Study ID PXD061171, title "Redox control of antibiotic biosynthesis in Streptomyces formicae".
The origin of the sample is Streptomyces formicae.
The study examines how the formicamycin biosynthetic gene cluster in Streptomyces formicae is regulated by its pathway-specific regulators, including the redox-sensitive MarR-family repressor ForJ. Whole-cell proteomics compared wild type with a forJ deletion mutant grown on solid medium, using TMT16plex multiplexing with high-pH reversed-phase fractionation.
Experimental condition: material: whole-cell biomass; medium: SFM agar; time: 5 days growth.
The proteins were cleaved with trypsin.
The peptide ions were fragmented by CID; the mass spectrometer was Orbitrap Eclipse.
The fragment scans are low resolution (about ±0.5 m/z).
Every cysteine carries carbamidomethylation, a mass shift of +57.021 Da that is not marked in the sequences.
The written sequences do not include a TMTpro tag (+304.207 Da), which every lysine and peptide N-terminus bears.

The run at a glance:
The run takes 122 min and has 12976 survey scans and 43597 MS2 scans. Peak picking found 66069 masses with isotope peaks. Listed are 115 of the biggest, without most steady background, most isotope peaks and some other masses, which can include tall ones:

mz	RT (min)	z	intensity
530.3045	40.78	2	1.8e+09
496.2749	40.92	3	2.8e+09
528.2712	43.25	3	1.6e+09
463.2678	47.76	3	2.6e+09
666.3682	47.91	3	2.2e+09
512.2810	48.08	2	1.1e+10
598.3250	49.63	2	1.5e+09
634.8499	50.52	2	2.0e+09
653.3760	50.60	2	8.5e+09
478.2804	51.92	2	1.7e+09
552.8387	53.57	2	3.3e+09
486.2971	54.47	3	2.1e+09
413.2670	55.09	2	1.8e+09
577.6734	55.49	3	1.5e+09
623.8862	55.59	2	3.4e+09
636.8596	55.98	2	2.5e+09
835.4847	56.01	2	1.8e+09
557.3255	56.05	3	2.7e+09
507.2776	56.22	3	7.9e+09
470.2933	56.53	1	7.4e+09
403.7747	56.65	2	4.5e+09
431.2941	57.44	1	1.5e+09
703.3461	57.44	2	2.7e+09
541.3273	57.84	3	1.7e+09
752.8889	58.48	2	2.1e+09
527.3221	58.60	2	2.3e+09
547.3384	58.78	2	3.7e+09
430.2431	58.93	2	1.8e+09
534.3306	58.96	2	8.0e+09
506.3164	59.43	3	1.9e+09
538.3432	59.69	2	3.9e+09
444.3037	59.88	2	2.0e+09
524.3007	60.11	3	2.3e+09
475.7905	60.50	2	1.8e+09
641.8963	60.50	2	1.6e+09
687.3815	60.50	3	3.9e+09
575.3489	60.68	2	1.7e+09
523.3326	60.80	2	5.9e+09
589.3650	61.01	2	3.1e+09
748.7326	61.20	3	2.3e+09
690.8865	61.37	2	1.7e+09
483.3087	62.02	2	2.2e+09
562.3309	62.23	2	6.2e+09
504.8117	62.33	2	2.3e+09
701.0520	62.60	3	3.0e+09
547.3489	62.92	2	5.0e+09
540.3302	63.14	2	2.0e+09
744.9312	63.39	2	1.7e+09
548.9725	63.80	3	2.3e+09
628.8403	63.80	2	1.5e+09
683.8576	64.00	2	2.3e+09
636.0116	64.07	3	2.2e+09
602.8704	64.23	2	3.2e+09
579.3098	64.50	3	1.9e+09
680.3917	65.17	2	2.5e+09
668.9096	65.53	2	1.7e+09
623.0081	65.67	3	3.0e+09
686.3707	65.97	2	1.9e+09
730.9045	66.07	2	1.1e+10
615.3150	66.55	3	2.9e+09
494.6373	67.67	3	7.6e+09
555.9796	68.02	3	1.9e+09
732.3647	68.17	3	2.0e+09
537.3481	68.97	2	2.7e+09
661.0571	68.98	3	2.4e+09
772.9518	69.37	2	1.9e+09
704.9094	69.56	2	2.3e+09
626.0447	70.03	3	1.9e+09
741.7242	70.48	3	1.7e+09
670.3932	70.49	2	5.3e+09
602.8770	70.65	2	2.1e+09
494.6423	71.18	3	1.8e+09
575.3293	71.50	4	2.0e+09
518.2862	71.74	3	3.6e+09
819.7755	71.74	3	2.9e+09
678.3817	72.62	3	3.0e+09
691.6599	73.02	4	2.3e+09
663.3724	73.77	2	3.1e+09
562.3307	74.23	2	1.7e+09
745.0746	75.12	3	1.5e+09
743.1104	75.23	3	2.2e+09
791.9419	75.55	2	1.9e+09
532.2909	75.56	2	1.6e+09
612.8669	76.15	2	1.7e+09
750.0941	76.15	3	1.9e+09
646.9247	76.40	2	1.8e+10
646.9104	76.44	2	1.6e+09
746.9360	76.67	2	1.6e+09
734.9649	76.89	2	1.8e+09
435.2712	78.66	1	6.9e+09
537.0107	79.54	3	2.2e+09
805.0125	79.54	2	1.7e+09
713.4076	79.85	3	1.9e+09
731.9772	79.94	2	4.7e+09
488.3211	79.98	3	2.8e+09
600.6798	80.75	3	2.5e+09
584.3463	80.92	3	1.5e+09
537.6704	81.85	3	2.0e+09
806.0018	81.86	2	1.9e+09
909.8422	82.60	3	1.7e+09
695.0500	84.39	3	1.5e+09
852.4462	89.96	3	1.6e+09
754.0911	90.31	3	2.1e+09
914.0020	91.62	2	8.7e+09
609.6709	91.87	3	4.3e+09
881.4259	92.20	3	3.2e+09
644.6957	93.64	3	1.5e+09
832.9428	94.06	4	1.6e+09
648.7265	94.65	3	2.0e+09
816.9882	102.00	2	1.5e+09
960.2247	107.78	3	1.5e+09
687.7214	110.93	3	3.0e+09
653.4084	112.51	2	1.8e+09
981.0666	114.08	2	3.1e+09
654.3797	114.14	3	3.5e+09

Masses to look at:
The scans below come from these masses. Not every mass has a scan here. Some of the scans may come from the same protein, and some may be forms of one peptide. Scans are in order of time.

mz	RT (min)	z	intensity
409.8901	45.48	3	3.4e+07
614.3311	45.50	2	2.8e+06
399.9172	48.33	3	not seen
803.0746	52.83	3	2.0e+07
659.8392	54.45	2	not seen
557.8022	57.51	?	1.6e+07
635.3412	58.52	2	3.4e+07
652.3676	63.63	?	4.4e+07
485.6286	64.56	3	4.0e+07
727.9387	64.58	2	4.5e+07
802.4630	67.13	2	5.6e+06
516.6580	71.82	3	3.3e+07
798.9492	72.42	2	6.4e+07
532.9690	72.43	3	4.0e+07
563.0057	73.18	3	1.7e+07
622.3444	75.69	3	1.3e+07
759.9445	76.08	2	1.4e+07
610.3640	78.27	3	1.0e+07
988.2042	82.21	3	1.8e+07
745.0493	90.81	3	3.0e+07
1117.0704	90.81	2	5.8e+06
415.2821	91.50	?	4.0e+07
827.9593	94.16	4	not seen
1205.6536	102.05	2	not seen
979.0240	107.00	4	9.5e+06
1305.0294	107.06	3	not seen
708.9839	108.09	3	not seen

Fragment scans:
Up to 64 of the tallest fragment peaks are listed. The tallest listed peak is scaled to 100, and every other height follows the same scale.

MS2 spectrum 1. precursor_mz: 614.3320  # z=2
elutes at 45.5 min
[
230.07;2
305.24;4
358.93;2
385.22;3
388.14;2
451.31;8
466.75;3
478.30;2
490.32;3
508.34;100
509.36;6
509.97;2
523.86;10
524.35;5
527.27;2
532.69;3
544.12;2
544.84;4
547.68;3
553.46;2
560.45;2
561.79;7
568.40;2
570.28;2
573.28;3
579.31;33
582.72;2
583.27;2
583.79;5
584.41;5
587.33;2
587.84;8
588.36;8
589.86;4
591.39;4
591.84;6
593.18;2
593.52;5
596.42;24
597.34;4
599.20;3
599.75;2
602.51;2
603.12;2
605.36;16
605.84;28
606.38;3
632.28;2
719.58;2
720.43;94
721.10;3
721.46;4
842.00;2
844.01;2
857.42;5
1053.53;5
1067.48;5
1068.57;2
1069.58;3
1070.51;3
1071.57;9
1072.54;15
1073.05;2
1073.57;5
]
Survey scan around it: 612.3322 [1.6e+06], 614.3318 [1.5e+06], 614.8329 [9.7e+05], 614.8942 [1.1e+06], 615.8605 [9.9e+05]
Proposed sequence: NWDHPVR
Estimated confidence: highly likely, 90%
Source protein: Hercynine oxygenase (egtB, A0A291QM18)
Annotation:
508.34  y(4)
720.43  b(3)
588.36  b(2)-NH3
509.36  y(4) iso1
857.42  b(4)
1053.53  b(6)
490.32  y(4)-H2O
587.33  b(2)-H2O

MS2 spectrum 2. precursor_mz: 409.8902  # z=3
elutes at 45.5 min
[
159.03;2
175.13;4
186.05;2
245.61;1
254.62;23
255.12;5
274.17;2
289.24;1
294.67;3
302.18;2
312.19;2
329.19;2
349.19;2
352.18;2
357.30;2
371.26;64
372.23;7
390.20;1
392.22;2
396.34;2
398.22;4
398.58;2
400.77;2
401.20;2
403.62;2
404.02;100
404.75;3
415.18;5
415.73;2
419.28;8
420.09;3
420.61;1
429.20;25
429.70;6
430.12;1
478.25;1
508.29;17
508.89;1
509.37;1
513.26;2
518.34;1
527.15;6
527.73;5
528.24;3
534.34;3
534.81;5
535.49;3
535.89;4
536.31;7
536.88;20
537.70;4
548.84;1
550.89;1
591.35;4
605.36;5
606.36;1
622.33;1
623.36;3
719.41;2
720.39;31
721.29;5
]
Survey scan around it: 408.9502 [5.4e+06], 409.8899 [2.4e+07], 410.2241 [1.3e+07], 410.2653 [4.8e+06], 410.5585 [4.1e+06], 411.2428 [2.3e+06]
Proposed sequence: NWDHPVR
Estimated confidence: almost certain, 99%
Source protein: Hercynine oxygenase (egtB, A0A291QM18)
Annotation:
404.02  p-H2O³⁺
371.26  y(3)
720.39  b(3)
429.20  b(4)²⁺
254.62  y(4)²⁺
508.29  y(4)
419.28  b(1)
372.23  y(3) iso1
605.36  b(2)
721.29  b(3) iso1
175.13  y(1)
623.36  y(5)
420.09  b(1) iso1
312.19  y(5)²⁺
606.36  b(2) iso1

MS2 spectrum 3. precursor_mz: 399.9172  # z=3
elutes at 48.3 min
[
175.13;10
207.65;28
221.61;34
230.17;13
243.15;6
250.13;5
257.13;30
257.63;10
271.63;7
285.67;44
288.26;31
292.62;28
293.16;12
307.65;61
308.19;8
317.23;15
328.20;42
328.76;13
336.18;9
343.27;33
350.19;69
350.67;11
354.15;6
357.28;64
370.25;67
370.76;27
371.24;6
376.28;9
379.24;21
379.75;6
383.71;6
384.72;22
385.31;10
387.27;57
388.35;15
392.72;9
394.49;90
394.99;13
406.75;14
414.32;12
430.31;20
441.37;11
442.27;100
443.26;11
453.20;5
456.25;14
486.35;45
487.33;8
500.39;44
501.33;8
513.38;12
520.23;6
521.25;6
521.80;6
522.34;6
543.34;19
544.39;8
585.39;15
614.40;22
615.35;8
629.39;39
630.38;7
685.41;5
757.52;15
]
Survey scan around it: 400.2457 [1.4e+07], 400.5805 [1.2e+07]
Proposed sequence: AHAALLAAR
Estimated confidence: more likely than not, 80%
Source protein: Hercynine oxygenase (egtB, A0A291QM18), if the peptide is right
Annotation:
307.65  y(6)²⁺
328.20  b(4)²⁺
343.27  y(7)²⁺
257.13  b(2)²⁺
614.40  y(6)
384.72  b(5)²⁺
430.31  y(4)
543.34  y(5)
317.23  y(3)
513.38  b(2)
441.37  b(6)²⁺
175.13  y(1)
376.28  b(1)
544.39  y(5) iso1
615.35  y(6) iso1
685.41  y(7)

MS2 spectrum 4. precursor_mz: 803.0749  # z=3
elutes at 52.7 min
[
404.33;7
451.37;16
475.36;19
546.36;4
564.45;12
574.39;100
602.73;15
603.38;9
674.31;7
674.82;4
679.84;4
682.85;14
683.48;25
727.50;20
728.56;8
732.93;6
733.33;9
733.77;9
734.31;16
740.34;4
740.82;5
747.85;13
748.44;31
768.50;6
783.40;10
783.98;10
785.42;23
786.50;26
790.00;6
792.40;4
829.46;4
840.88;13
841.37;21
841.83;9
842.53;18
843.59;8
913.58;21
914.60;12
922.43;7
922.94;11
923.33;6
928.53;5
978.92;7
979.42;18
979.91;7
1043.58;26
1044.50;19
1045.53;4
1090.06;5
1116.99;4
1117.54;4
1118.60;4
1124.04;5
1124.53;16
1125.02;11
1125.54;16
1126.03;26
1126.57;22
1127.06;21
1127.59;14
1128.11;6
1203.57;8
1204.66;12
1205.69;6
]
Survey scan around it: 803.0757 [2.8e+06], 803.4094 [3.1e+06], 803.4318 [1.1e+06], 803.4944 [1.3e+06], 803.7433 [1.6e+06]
Proposed sequence: none found

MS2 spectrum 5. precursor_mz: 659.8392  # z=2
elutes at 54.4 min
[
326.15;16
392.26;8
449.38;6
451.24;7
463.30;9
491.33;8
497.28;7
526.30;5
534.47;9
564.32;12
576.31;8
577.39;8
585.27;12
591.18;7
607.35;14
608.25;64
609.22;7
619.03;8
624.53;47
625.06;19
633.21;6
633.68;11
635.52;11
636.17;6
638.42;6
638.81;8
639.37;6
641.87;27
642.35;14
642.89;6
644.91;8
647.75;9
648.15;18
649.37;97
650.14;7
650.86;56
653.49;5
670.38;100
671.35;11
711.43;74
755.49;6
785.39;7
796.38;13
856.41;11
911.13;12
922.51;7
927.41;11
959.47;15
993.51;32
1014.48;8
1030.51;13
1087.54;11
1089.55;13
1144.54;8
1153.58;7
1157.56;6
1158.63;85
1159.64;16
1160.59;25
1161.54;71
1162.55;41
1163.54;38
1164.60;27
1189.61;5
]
Proposed sequence: SAADFYAGGR
Estimated confidence: almost certain, 99%
Source protein: Symporter YjcG (KY5_1729c, A0A291Q5I1)
Annotation:
670.38  y(6)
649.37  b(4)
650.86  p-H2O²⁺
959.47  b(6)
1030.51  b(7)
796.38  b(5)
927.41  y(9)
671.35  y(6) iso1
856.41  y(8)
1087.54  b(8)
463.30  b(2)
392.26  b(1)
1144.54  b(9)
785.39  y(7)

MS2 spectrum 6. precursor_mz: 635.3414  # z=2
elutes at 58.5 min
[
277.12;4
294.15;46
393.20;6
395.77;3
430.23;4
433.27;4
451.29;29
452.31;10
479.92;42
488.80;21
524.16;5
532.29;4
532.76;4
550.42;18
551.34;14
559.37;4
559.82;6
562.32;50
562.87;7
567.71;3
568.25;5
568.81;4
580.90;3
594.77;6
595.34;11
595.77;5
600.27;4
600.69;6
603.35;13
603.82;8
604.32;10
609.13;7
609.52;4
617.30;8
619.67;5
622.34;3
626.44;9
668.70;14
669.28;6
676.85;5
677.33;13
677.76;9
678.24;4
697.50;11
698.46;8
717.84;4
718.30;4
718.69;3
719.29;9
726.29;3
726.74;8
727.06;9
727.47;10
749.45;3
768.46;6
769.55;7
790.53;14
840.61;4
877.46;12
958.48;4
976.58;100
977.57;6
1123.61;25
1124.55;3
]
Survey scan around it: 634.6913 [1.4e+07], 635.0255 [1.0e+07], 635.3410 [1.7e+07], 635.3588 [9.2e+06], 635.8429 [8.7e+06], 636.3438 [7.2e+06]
Proposed sequence: QSQAASVFQ
Estimated confidence: almost certain, 99%
Source protein: Large ribosomal subunit protein uL10 (rplJ, A0A291QDV6)
Annotation:
976.58  b(7)
294.15  y(2)
1123.61  b(8)
790.53  b(5)
877.46  b(6)
719.29  b(4)
626.44  p-H2O²⁺
393.20  y(3)
977.57  b(7) iso1
433.27  b(1)
277.12  y(2)-NH3
958.48  b(7)-H2O
622.34  y(6)
1124.55  b(8) iso1

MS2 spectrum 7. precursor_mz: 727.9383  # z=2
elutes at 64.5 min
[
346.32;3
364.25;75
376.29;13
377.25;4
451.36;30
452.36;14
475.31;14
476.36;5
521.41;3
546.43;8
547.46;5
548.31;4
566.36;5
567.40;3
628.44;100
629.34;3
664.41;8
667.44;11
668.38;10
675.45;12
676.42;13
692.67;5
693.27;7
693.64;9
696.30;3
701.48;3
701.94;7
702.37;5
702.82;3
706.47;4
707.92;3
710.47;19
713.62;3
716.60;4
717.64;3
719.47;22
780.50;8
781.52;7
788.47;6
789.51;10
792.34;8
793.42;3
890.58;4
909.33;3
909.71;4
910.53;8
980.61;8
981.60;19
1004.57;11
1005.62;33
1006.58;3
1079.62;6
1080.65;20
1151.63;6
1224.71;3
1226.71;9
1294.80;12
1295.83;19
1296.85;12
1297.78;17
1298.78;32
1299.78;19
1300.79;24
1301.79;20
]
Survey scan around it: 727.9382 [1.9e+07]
Proposed sequence: AVAELTDK
Estimated confidence: almost certain, 99%
Source protein: Large ribosomal subunit protein uL10 (rplJ, A0A291QDV6)
Annotation:
451.36  y(1)
475.31  b(2)
376.29  b(1)
675.45  b(4)
1004.57  b(7)
667.44  y(3)
546.43  b(3)
780.50  y(4)
980.61  y(6)
788.47  b(5)
1079.62  y(7)
476.36  b(2) iso1
566.36  y(2)
377.25  b(1) iso1

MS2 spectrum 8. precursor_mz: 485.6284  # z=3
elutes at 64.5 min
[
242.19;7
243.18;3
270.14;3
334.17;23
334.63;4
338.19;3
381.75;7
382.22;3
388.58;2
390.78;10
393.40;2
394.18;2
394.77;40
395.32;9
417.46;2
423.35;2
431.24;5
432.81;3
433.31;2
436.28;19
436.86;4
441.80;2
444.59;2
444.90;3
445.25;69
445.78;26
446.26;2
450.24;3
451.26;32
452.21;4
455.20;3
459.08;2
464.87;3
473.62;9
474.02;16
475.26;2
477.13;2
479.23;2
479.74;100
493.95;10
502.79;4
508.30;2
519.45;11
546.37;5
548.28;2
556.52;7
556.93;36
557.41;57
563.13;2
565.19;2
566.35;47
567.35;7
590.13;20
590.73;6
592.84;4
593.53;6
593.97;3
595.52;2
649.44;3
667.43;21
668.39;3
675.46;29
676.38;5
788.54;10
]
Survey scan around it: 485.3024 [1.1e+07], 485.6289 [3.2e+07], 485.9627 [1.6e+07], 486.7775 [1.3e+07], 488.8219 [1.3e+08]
The same neutral mass as scan 7, in a different charge state and at about the same time. Recurring here: scan 7's b(3), b(4), b(5), y(1), y(2) and y(3).
Proposed sequence: AVAELTDK
Estimated confidence: almost certain, 99%
Source protein: Large ribosomal subunit protein uL10 (rplJ, A0A291QDV6)
Annotation:
479.74  p-H2O³⁺
445.25  b(6)²⁺
566.35  y(2)
394.77  b(5)²⁺
451.26  y(1)
675.46  b(4)
334.17  y(3)²⁺
667.43  y(3)
436.28  b(6)-H2O²⁺
390.78  y(4)²⁺
788.54  b(5)
493.95  b(7)-H2O²⁺
567.35  y(2) iso1
676.38  b(4) iso1
546.37  b(3)
502.79  b(7)²⁺
452.21  y(1) iso1
668.39  y(3) iso1
338.19  b(4)²⁺
649.44  y(3)-H2O

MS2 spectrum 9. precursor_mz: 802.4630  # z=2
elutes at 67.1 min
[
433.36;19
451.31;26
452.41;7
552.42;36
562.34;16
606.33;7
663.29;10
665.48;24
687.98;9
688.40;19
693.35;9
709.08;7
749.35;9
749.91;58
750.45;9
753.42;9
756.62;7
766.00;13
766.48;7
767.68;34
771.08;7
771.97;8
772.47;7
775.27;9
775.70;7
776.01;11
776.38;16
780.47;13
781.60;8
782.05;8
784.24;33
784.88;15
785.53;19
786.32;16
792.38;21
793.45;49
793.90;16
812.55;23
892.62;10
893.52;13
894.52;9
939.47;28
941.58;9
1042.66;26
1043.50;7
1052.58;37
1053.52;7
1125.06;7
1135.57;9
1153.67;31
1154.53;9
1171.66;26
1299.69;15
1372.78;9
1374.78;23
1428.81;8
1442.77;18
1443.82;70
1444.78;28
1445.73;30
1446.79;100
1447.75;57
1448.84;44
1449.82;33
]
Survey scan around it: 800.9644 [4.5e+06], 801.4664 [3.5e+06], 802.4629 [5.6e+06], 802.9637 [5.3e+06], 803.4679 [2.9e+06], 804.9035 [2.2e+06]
Proposed sequence: QETEFLTK
Estimated confidence: almost certain, 99%
Source protein: ABC transporter ATP-binding protein (KY5_1757c, A0A291Q5L1)
Annotation:
793.45  p-H2O²⁺
1052.58  b(6)
552.42  y(2)
1153.67  b(7)
939.47  b(5)
451.31  y(1)
1042.66  y(6)
1171.66  y(7)
665.48  y(3)
812.55  y(4)
792.38  b(4)
433.36  b(1) or y(1)-H2O
562.34  b(2)
663.29  b(3)
1135.57  b(7)-H2O
941.58  y(5)
1154.53  b(7) iso1
1043.50  y(6) iso1
452.41  y(1) iso1
1053.52  b(6) iso1

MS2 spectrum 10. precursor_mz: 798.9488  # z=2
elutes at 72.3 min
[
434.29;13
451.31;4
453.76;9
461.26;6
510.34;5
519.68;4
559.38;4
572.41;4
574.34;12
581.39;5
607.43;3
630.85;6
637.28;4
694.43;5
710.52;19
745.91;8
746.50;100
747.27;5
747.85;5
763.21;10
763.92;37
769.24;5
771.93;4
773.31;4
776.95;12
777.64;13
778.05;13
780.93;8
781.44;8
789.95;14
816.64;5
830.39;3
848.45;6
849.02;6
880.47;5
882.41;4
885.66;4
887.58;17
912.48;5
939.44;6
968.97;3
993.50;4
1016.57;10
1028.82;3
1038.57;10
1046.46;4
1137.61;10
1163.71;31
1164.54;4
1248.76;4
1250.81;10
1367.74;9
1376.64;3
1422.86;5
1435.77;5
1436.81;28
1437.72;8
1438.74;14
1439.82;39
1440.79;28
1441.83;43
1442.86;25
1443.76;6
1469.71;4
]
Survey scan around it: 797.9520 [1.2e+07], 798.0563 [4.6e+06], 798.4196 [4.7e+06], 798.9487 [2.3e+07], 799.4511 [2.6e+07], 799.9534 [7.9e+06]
Proposed sequence: EFEATGVVLTAR
Estimated confidence: almost certain, 99%
Source protein: Enhanced serine sensitivity protein SseB (KY5_5627, A0A291QGT4)
Annotation:
1163.71  y(11)
710.52  b(3)
887.58  y(9)
789.95  p-H2O²⁺
434.29  b(1)
1137.61  b(8)
1250.81  b(9)
1016.57  y(10)
1038.57  b(7)
781.44  b(4)
939.44  b(6)
816.64  y(8)
1422.86  b(11)
581.39  b(2)
1164.54  y(11) iso1
882.41  b(5)
559.38  y(5)

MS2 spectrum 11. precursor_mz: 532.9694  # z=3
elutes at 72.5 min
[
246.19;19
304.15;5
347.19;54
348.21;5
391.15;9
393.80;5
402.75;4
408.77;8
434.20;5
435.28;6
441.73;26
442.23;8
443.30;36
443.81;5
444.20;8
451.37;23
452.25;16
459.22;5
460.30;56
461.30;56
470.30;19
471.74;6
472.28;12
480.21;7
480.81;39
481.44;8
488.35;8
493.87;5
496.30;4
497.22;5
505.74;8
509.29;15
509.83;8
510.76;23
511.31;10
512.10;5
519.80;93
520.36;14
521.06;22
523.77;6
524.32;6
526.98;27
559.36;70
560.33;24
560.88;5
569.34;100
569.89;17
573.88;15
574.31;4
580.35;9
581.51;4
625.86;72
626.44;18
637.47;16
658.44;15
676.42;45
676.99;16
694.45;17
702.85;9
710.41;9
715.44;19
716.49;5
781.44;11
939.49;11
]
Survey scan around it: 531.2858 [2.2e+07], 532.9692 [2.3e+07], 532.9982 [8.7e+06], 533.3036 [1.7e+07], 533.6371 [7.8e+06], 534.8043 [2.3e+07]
The same neutral mass as scan 10, in a different charge state and at about the same time. The peaks in common include that scan's b(1), b(3), b(4), b(6) and y(5).
Proposed sequence: EFEATGVVLTAR
Estimated confidence: almost certain, 99%
Source protein: Enhanced serine sensitivity protein SseB (KY5_5627, A0A291QGT4)
Annotation:
569.34  b(8)²⁺
519.80  b(7)²⁺
625.86  b(9)²⁺
559.36  y(5)
460.30  y(4)
347.19  y(3)
676.42  b(10)²⁺
443.30  y(4)-NH3
526.98  p-H2O³⁺
560.33  y(5) iso1
510.76  b(7)-H2O²⁺
715.44  y(7)
246.19  y(2)
470.30  b(6)²⁺
658.44  y(6)
939.49  b(6)
781.44  b(4)
710.41  b(3)
702.85  b(11)-H2O²⁺
408.77  y(8)²⁺
435.28  y(9)-H2O²⁺
716.49  y(7) iso1
434.20  b(1)

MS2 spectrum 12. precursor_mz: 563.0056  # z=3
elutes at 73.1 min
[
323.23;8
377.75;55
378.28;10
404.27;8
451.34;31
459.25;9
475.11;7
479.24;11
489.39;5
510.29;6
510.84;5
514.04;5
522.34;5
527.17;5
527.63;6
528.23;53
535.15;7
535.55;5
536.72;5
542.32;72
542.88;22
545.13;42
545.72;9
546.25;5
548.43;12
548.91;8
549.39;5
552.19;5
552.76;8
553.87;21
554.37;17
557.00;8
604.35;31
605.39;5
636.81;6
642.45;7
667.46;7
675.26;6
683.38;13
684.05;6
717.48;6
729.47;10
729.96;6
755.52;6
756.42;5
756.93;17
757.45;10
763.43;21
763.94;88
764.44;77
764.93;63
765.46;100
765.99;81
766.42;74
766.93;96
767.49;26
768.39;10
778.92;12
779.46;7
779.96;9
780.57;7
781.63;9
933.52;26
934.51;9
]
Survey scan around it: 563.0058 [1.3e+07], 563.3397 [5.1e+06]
Proposed sequence: VAELTDKFR
Estimated confidence: more likely than not, 75%
Source protein: Large ribosomal subunit protein uL10 (rplJ, A0A291QDV6), if the peptide is right
Annotation:
542.32  y(6)²⁺
377.75  y(3)²⁺
604.35  b(3)
933.52  b(6)
756.93  b(8)²⁺
683.38  b(7)²⁺
934.51  b(6) iso1
404.27  b(1)
642.45  y(8)²⁺
717.48  b(4)
605.39  b(3) iso1

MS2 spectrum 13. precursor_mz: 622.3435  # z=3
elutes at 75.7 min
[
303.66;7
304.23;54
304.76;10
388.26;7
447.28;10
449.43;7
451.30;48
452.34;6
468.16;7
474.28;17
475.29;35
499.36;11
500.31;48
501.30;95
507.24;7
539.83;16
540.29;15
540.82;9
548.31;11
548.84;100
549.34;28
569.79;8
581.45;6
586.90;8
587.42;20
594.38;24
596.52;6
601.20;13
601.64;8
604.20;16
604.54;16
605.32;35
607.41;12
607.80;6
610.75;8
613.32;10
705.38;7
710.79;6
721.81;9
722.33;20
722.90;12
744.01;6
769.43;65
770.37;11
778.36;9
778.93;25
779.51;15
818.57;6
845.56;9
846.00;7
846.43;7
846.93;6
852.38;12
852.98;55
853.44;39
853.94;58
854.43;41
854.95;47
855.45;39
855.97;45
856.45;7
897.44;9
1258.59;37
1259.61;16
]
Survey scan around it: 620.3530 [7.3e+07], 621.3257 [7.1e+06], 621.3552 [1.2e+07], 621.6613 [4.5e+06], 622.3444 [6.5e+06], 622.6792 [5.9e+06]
Proposed sequence: YWDQFVDKR
Estimated confidence: highly likely, 85%
Source protein: Secreted protein (KY5_0992, A0A291Q2L7)
Annotation:
548.84  y(6)²⁺
769.43  b(3)
304.23  y(2)²⁺
1258.59  b(7)
722.33  y(3)
539.83  y(6)-H2O²⁺
1259.61  b(7) iso1
607.41  y(2)
770.37  b(3) iso1
897.44  b(4)
449.43  b(4)²⁺
468.16  b(1)
705.38  y(3)-NH3
846.00  b(8)²⁺

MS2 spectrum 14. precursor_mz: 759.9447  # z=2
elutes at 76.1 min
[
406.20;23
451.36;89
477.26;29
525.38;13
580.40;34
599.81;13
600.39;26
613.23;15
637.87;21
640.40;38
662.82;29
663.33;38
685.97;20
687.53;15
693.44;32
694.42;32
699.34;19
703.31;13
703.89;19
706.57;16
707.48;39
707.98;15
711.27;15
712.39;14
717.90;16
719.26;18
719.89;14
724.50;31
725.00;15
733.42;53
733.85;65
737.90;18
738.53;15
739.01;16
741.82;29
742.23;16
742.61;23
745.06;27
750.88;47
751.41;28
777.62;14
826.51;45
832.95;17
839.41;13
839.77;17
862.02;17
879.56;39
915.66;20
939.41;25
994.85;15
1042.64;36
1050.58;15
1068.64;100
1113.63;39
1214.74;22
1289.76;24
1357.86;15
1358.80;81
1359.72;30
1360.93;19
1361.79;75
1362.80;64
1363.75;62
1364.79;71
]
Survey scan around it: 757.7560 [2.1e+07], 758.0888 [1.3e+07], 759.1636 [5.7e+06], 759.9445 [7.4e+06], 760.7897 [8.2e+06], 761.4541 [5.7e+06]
Proposed sequence: TAYWLEK
Estimated confidence: almost certain, 99%
Source protein: Secreted protein (KY5_0992, A0A291Q2L7)
Annotation:
1068.64  b(6)
451.36  y(1)
750.88  p-H2O²⁺
826.51  b(4)
1113.63  y(6)
879.56  y(4)
640.40  b(3)
1042.64  y(5)
580.40  y(2)
693.44  y(3)
477.26  b(2)
939.41  b(5)
406.20  b(1)
1050.58  b(6)-H2O

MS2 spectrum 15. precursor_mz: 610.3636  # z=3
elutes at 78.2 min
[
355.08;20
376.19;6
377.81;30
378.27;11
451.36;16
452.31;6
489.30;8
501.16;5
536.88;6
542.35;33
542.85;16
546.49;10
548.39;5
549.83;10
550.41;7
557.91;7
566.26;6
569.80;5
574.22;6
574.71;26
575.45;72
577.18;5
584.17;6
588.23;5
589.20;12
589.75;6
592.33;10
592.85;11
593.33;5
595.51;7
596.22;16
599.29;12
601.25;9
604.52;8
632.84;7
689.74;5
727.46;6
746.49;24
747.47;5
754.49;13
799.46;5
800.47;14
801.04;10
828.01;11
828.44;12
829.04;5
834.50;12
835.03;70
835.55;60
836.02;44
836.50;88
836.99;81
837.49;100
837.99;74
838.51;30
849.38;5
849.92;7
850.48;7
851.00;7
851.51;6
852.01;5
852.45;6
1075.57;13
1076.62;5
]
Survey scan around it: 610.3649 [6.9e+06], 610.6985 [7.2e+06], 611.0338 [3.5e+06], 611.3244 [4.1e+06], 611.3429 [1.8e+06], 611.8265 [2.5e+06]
Proposed sequence: AAVAELTDKFR
Estimated confidence: less likely, 30%
Source protein: Large ribosomal subunit protein uL10 (rplJ, A0A291QDV6), if the peptide is right
Annotation:
542.35  y(6)²⁺
377.81  y(3)²⁺
746.49  b(5)
1075.57  b(8)
754.49  y(3)
599.29  b(4)-H2O
828.44  b(10)²⁺
546.49  b(3)
852.45  y(4)-NH3
727.46  y(10)²⁺
376.19  b(1)
747.47  b(5) iso1
1076.62  b(8) iso1

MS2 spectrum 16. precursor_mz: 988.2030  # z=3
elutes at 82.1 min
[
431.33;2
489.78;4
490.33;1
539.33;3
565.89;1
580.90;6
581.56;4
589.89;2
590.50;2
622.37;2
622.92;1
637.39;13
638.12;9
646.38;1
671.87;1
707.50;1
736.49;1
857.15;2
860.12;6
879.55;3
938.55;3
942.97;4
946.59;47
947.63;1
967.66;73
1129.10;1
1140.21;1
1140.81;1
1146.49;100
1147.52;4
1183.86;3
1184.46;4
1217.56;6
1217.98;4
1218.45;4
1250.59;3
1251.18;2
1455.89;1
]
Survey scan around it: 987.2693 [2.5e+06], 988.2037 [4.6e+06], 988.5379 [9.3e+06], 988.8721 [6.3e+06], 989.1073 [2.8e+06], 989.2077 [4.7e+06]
Proposed sequence: TAADPEALGIVIGGSGN(deam)GEQIAANK
Estimated confidence: less likely, 35%
Runners-up: TAADPEALGIVIGGSGNGEQIAAN(deam)K (less likely, 20%)
The fragments leave the site open.
Source protein: Ribose-5-phosphate isomerase B (KY5_2756c, A0A291Q8M2), if the peptide is right
Annotation for the first candidate:
539.33  y(7)²⁺
1455.89  b(12)

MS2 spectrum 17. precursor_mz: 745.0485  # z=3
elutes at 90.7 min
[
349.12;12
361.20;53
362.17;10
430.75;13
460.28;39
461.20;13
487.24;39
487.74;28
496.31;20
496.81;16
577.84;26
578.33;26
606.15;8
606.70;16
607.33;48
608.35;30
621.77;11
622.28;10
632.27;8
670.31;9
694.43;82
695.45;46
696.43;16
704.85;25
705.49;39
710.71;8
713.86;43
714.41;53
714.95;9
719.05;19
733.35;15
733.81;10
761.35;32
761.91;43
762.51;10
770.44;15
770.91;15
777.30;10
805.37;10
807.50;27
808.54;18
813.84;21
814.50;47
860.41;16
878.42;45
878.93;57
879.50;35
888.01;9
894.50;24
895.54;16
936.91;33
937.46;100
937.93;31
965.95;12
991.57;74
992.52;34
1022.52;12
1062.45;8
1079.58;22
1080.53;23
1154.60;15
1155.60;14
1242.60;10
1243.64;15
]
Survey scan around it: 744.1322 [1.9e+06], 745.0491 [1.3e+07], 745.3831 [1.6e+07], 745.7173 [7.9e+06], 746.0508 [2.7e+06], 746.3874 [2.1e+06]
Proposed sequence: DDLETIYGQSLSFVGER
Estimated confidence: almost certain, 99%
Source protein: Uncharacterized protein (KY5_2339, A0A291Q798)
Annotation:
937.46  b(14)²⁺
694.43  y(6)
991.57  b(6)
361.20  y(3)
607.33  y(5)
695.45  y(6) iso1
878.42  b(5) or b(13)-H2O²⁺
713.86  b(10)²⁺
460.28  y(4)
992.52  b(6) iso1
807.50  y(7)
704.85  b(10)-H2O²⁺
894.50  y(8)
1079.58  y(10)
813.84  b(12)²⁺
808.54  y(7) iso1
895.54  y(8) iso1
860.41  b(5)-H2O
770.44  b(11)²⁺
1154.60  b(7)
461.20  y(4) iso1
1022.52  y(9)
621.77  y(11)²⁺
1242.60  y(11)
362.17  y(3) iso1
777.30  b(4)
670.31  b(9)²⁺
606.15  b(8)²⁺

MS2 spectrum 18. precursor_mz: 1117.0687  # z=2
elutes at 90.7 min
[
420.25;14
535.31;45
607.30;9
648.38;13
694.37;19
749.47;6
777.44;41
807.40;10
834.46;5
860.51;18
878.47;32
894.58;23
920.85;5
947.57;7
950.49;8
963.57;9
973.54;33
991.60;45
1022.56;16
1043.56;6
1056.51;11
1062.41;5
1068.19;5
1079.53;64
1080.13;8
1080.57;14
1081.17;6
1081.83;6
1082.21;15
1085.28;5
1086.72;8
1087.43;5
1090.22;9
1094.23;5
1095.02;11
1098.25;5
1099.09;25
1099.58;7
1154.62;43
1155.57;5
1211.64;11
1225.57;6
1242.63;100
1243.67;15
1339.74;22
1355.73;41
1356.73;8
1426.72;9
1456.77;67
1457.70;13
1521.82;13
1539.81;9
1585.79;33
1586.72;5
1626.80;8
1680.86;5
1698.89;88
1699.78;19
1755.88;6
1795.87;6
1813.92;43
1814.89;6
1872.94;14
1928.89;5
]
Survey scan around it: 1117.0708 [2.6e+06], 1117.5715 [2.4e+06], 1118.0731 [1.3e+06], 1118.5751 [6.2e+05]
Same neutral mass as scan 17, in a different charge state and at about the same time. Recurring here: that scan's b(7), y(5), y(6), y(7), y(8), y(9), y(10) and y(11).
Proposed sequence: DDLETIYGQSLSFVGER
Estimated confidence: almost certain, 99%
Source protein: Uncharacterized protein (KY5_2339, A0A291Q798)
Annotation:
1242.63  y(11)
1698.89  y(15)
1456.77  y(13)
1079.53  y(10)
535.31  b(2)
991.60  b(6)
1154.62  b(7)
1813.92  y(16)
777.44  b(4)
1355.73  y(12)
973.54  b(6)-H2O
1585.79  y(14)
878.47  b(5)
894.58  y(8)
1339.74  b(9)
1699.78  y(15) iso1
694.37  y(6)
860.51  b(5)-H2O
1022.56  y(9)
1243.67  y(11) iso1
1872.94  b(14)
420.25  b(1)
1457.70  y(13) iso1
648.38  b(3)
1521.82  b(11)-H2O
1211.64  b(8)
807.40  y(7)
1426.72  b(10)
1539.81  b(11)
607.30  y(5)
963.57  a(6)
1626.80  b(12)
1356.73  y(12) iso1
1814.89  y(16) iso1
1755.88  b(13)-H2O
1225.57  y(11)-NH3
749.47  a(4)
1795.87  y(16)-H2O
1680.86  y(15)-H2O
1586.72  y(14) iso1
1155.57  b(7) iso1

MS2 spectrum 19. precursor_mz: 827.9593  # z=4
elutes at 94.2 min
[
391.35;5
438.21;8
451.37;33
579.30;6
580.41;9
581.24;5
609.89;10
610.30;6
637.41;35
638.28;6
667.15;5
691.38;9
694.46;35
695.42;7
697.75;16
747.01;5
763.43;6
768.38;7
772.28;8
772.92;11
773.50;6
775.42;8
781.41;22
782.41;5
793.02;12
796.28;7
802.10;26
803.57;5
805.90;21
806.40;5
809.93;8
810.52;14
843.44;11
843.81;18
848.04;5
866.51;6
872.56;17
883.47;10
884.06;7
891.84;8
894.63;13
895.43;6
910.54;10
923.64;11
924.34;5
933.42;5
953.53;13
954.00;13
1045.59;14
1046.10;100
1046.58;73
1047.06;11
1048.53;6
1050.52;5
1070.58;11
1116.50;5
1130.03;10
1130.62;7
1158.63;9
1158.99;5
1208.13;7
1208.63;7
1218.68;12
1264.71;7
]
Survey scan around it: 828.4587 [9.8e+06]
Proposed sequence: TLGSFLFSGDDVDKPAGVLSGGEK
Estimated confidence: almost certain, 99%
Source protein: ABC transporter ATP-binding protein (KY5_1757c, A0A291Q5L1)
Annotation:
1046.10  b(14)²⁺
637.41  y(3)
694.46  y(4)
451.37  y(1)
781.41  y(5)
810.52  b(5)
894.63  y(6)
1218.68  y(10)
923.64  b(6)
1070.58  b(7)
883.47  y(12)²⁺
609.89  y(10)²⁺
1130.03  b(16)²⁺
580.41  y(2)
1158.63  b(17)²⁺
1208.13  b(18)²⁺
1264.71  b(19)²⁺
695.42  y(4) iso1
895.43  y(6) iso1
638.28  y(3) iso1
1050.52  y(8)
782.41  y(5) iso1
391.35  y(5)²⁺
581.24  y(2) iso1

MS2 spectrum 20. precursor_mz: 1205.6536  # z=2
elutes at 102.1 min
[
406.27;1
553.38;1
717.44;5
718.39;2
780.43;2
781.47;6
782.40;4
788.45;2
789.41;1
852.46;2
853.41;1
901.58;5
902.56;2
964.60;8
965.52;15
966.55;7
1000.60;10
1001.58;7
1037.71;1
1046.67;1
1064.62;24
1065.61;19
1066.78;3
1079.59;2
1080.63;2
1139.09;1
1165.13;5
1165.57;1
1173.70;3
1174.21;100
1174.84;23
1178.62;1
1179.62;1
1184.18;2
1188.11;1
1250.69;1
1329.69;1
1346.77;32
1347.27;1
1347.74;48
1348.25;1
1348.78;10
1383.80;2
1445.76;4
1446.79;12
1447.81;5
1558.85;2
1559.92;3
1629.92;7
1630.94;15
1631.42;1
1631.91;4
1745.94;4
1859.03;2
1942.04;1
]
Proposed sequence: TM(ox)LDALVPAVDALGTSFAAAR
Estimated confidence: almost certain, 99%
Source protein: Phosphoenolpyruvate-dihydroxyacetone phosphotransferase, ADP-binding subunit DhaL (KY5_0812, A0A291Q251)
Annotation:
1346.77  y(14)
1064.62  b(7)
1065.61  b(7) iso1
965.52  b(6)
1630.94  b(13)
1446.79  b(11)
964.60  y(10)
966.55  b(6) iso1
1629.92  y(17)
781.47  b(4)
1447.81  b(11) iso1
782.40  b(4) iso1
1445.76  y(15)
1079.59  y(11)
852.46  b(5)
780.43  y(8)
406.27  b(1)

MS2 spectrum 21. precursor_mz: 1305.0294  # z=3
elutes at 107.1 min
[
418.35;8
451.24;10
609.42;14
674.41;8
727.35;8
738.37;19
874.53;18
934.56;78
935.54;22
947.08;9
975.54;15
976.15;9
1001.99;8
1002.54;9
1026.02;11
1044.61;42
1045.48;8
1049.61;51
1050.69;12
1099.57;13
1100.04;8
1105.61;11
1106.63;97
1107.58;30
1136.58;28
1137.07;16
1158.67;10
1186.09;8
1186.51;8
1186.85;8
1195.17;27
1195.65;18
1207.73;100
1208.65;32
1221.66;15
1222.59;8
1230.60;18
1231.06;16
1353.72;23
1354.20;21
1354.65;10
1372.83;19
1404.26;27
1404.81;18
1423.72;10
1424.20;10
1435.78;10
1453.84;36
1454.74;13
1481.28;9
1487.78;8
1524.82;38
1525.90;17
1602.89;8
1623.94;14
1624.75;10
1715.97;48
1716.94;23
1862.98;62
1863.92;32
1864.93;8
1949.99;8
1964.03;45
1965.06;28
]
Proposed sequence: IAANEAGINTLDDLFTGPTAVAFVTGDPVESAK
Estimated confidence: almost certain, 99%
Source protein: Large ribosomal subunit protein uL10 (rplJ, A0A291QDV6)
Annotation:
1207.73  y(9)
1106.63  y(8)
934.56  y(6)
1862.98  b(15)
1049.61  y(7)
1715.97  b(14)
1964.03  b(16)
1044.61  b(8)
1524.82  y(12)
1453.84  y(11)
1208.65  y(9) iso1
1863.92  b(15) iso1
1107.58  y(8) iso1
1136.58  b(20)-H2O²⁺
1965.06  b(16) iso1
1195.17  b(21)²⁺
1404.26  b(25)²⁺
1353.72  b(24)²⁺
1716.94  b(14) iso1
935.54  y(6) iso1
1372.83  b(11)
738.37  y(4)
874.53  b(6)
1230.60  b(22)²⁺
1525.90  y(12) iso1
975.54  y(17)²⁺
1221.66  b(22)-H2O²⁺
609.42  y(3)
1623.94  y(13)
1454.74  y(11) iso1
1099.57  y(19)²⁺
1050.69  y(7) iso1
1026.02  y(18)²⁺
1624.75  y(13) iso1
1423.72  b(26)-H2O²⁺
1158.67  b(9)
451.24  y(1)
947.08  y(16)²⁺
1481.28  b(27)-H2O²⁺
1602.89  b(13)
1001.99  b(17)-H2O²⁺
1487.78  b(12)
1186.09  b(21)-H2O²⁺
727.35  y(11)²⁺
418.35  b(1)
674.41  b(4)
1949.99  y(17)
1045.48  b(8) iso1

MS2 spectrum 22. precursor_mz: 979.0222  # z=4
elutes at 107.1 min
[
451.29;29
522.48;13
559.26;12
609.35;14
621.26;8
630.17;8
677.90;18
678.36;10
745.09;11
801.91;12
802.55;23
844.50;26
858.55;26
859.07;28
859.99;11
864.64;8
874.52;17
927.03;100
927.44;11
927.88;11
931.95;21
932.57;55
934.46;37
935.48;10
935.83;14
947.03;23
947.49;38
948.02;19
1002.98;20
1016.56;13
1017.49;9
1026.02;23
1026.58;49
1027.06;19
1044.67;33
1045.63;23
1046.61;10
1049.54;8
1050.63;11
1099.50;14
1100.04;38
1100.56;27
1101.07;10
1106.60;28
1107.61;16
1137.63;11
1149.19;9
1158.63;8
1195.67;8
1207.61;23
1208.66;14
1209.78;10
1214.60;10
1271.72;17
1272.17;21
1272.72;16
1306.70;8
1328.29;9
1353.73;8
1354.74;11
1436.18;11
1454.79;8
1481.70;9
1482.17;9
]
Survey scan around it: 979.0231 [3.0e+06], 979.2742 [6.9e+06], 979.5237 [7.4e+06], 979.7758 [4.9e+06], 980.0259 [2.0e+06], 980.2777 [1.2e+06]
The same neutral mass as scan 21, in a different charge state and at about the same time. The peaks in common include scan 21's y(3), y(6), y(7), y(8), y(9), y(16)²⁺, y(18)²⁺ and y(19)²⁺.
Proposed sequence: IAANEAGINTLDDLFTGPTAVAFVTGDPVESAK
Estimated confidence: highly likely, 90%
Source protein: Large ribosomal subunit protein uL10 (rplJ, A0A291QDV6)
Annotation:
947.49  y(16)²⁺
1100.04  y(19)²⁺
934.46  y(6)
1044.67  b(8)
451.29  y(1)
1106.60  y(8)
1045.63  b(8) iso1
1026.02  y(18)²⁺
1207.61  y(9)
874.52  b(6)
1107.61  y(8) iso1
1208.66  y(9) iso1
609.35  y(3)
522.48  y(2)
1016.56  a(8)
1354.74  b(11)-H2O
1050.63  b(18)-H2O²⁺
935.48  y(6) iso1
1158.63  b(9)
1306.70  y(10)
1353.73  b(24)²⁺
1049.54  y(7)

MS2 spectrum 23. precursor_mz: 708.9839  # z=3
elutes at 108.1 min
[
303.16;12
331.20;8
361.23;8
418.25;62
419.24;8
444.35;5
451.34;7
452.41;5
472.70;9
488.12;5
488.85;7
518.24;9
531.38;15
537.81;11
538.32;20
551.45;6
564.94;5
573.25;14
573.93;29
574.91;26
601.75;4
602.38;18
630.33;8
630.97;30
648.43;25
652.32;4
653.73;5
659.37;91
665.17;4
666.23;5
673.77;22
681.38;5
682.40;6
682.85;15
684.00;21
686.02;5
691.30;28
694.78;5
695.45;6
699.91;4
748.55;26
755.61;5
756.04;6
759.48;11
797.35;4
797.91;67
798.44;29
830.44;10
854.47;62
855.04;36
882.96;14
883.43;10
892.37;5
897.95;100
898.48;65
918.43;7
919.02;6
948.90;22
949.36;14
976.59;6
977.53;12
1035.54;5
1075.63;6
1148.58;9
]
Proposed sequence: no reliable match

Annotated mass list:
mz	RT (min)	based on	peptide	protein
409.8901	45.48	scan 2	NWDHPVR	egtB
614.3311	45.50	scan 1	NWDHPVR	egtB
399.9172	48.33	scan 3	AHAALLAAR (uncertain)	egtB, if the peptide is right
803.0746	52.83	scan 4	no label	-
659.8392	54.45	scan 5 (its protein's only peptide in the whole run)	SAADFYAGGR	Symporter YjcG (A0A291Q5I1) (rests on one peptide)
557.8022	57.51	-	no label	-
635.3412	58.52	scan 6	QSQAASVFQ	rplJ
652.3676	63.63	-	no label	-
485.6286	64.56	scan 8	AVAELTDK	rplJ
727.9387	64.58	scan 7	AVAELTDK	rplJ
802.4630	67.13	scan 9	QETEFLTK	ABC transporter ATP-binding protein (A0A291Q5L1)
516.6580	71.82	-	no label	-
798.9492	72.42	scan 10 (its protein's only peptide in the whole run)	EFEATGVVLTAR	Enhanced serine sensitivity protein SseB (A0A291QGT4) (rests on one peptide)
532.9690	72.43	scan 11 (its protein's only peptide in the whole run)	EFEATGVVLTAR	Enhanced serine sensitivity protein SseB (A0A291QGT4) (rests on one peptide)
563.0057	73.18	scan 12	VAELTDKFR (uncertain)	rplJ, if the peptide is right
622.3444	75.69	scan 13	YWDQFVDKR	Secreted protein (A0A291Q2L7)
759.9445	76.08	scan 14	TAYWLEK	Secreted protein (A0A291Q2L7)
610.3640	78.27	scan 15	AAVAELTDKFR (only a guess)	rplJ, if the peptide is right
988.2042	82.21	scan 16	TAADPEALGIVIGGSGN(deam)GEQIAANK (only a guess)	Ribose-5-phosphate isomerase B (A0A291Q8M2), if the peptide is right
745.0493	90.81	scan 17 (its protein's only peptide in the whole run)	DDLETIYGQSLSFVGER	Uncharacterized protein (A0A291Q798) (rests on one peptide)
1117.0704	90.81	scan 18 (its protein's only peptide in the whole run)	DDLETIYGQSLSFVGER	Uncharacterized protein (A0A291Q798) (rests on one peptide)
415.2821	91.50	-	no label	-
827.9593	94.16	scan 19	TLGSFLFSGDDVDKPAGVLSGGEK	ABC transporter ATP-binding protein (A0A291Q5L1)
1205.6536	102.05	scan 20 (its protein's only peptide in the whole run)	TM(ox)LDALVPAVDALGTSFAAAR	Phosphoenolpyruvate-dihydroxyacetone phosphotransferase, ADP-binding subunit DhaL (A0A291Q251) (rests on one peptide)
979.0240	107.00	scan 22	IAANEAGINTLDDLFTGPTAVAFVTGDPVESAK	rplJ
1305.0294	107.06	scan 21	IAANEAGINTLDDLFTGPTAVAFVTGDPVESAK	rplJ
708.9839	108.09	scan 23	no label	-

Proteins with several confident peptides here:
- Scans 6, 7, 8, 21 and 22: 3 peptides of Large ribosomal subunit protein uL10 (rplJ, A0A291QDV6). These scans cover residues 9-16, 59-91 and 144-152 of its 176 residues. Scans 12 and 15 may belong here too.
- Scans 9 and 19: 2 peptides of ABC transporter ATP-binding protein (KY5_1757c, A0A291Q5L1). These scans cover residues 122-129 and 425-448 of its 532 residues.
- Scans 13 and 14: 2 peptides of Secreted protein (KY5_0992, A0A291Q2L7). These scans cover residues 97-105 and 267-273 of its 320 residues.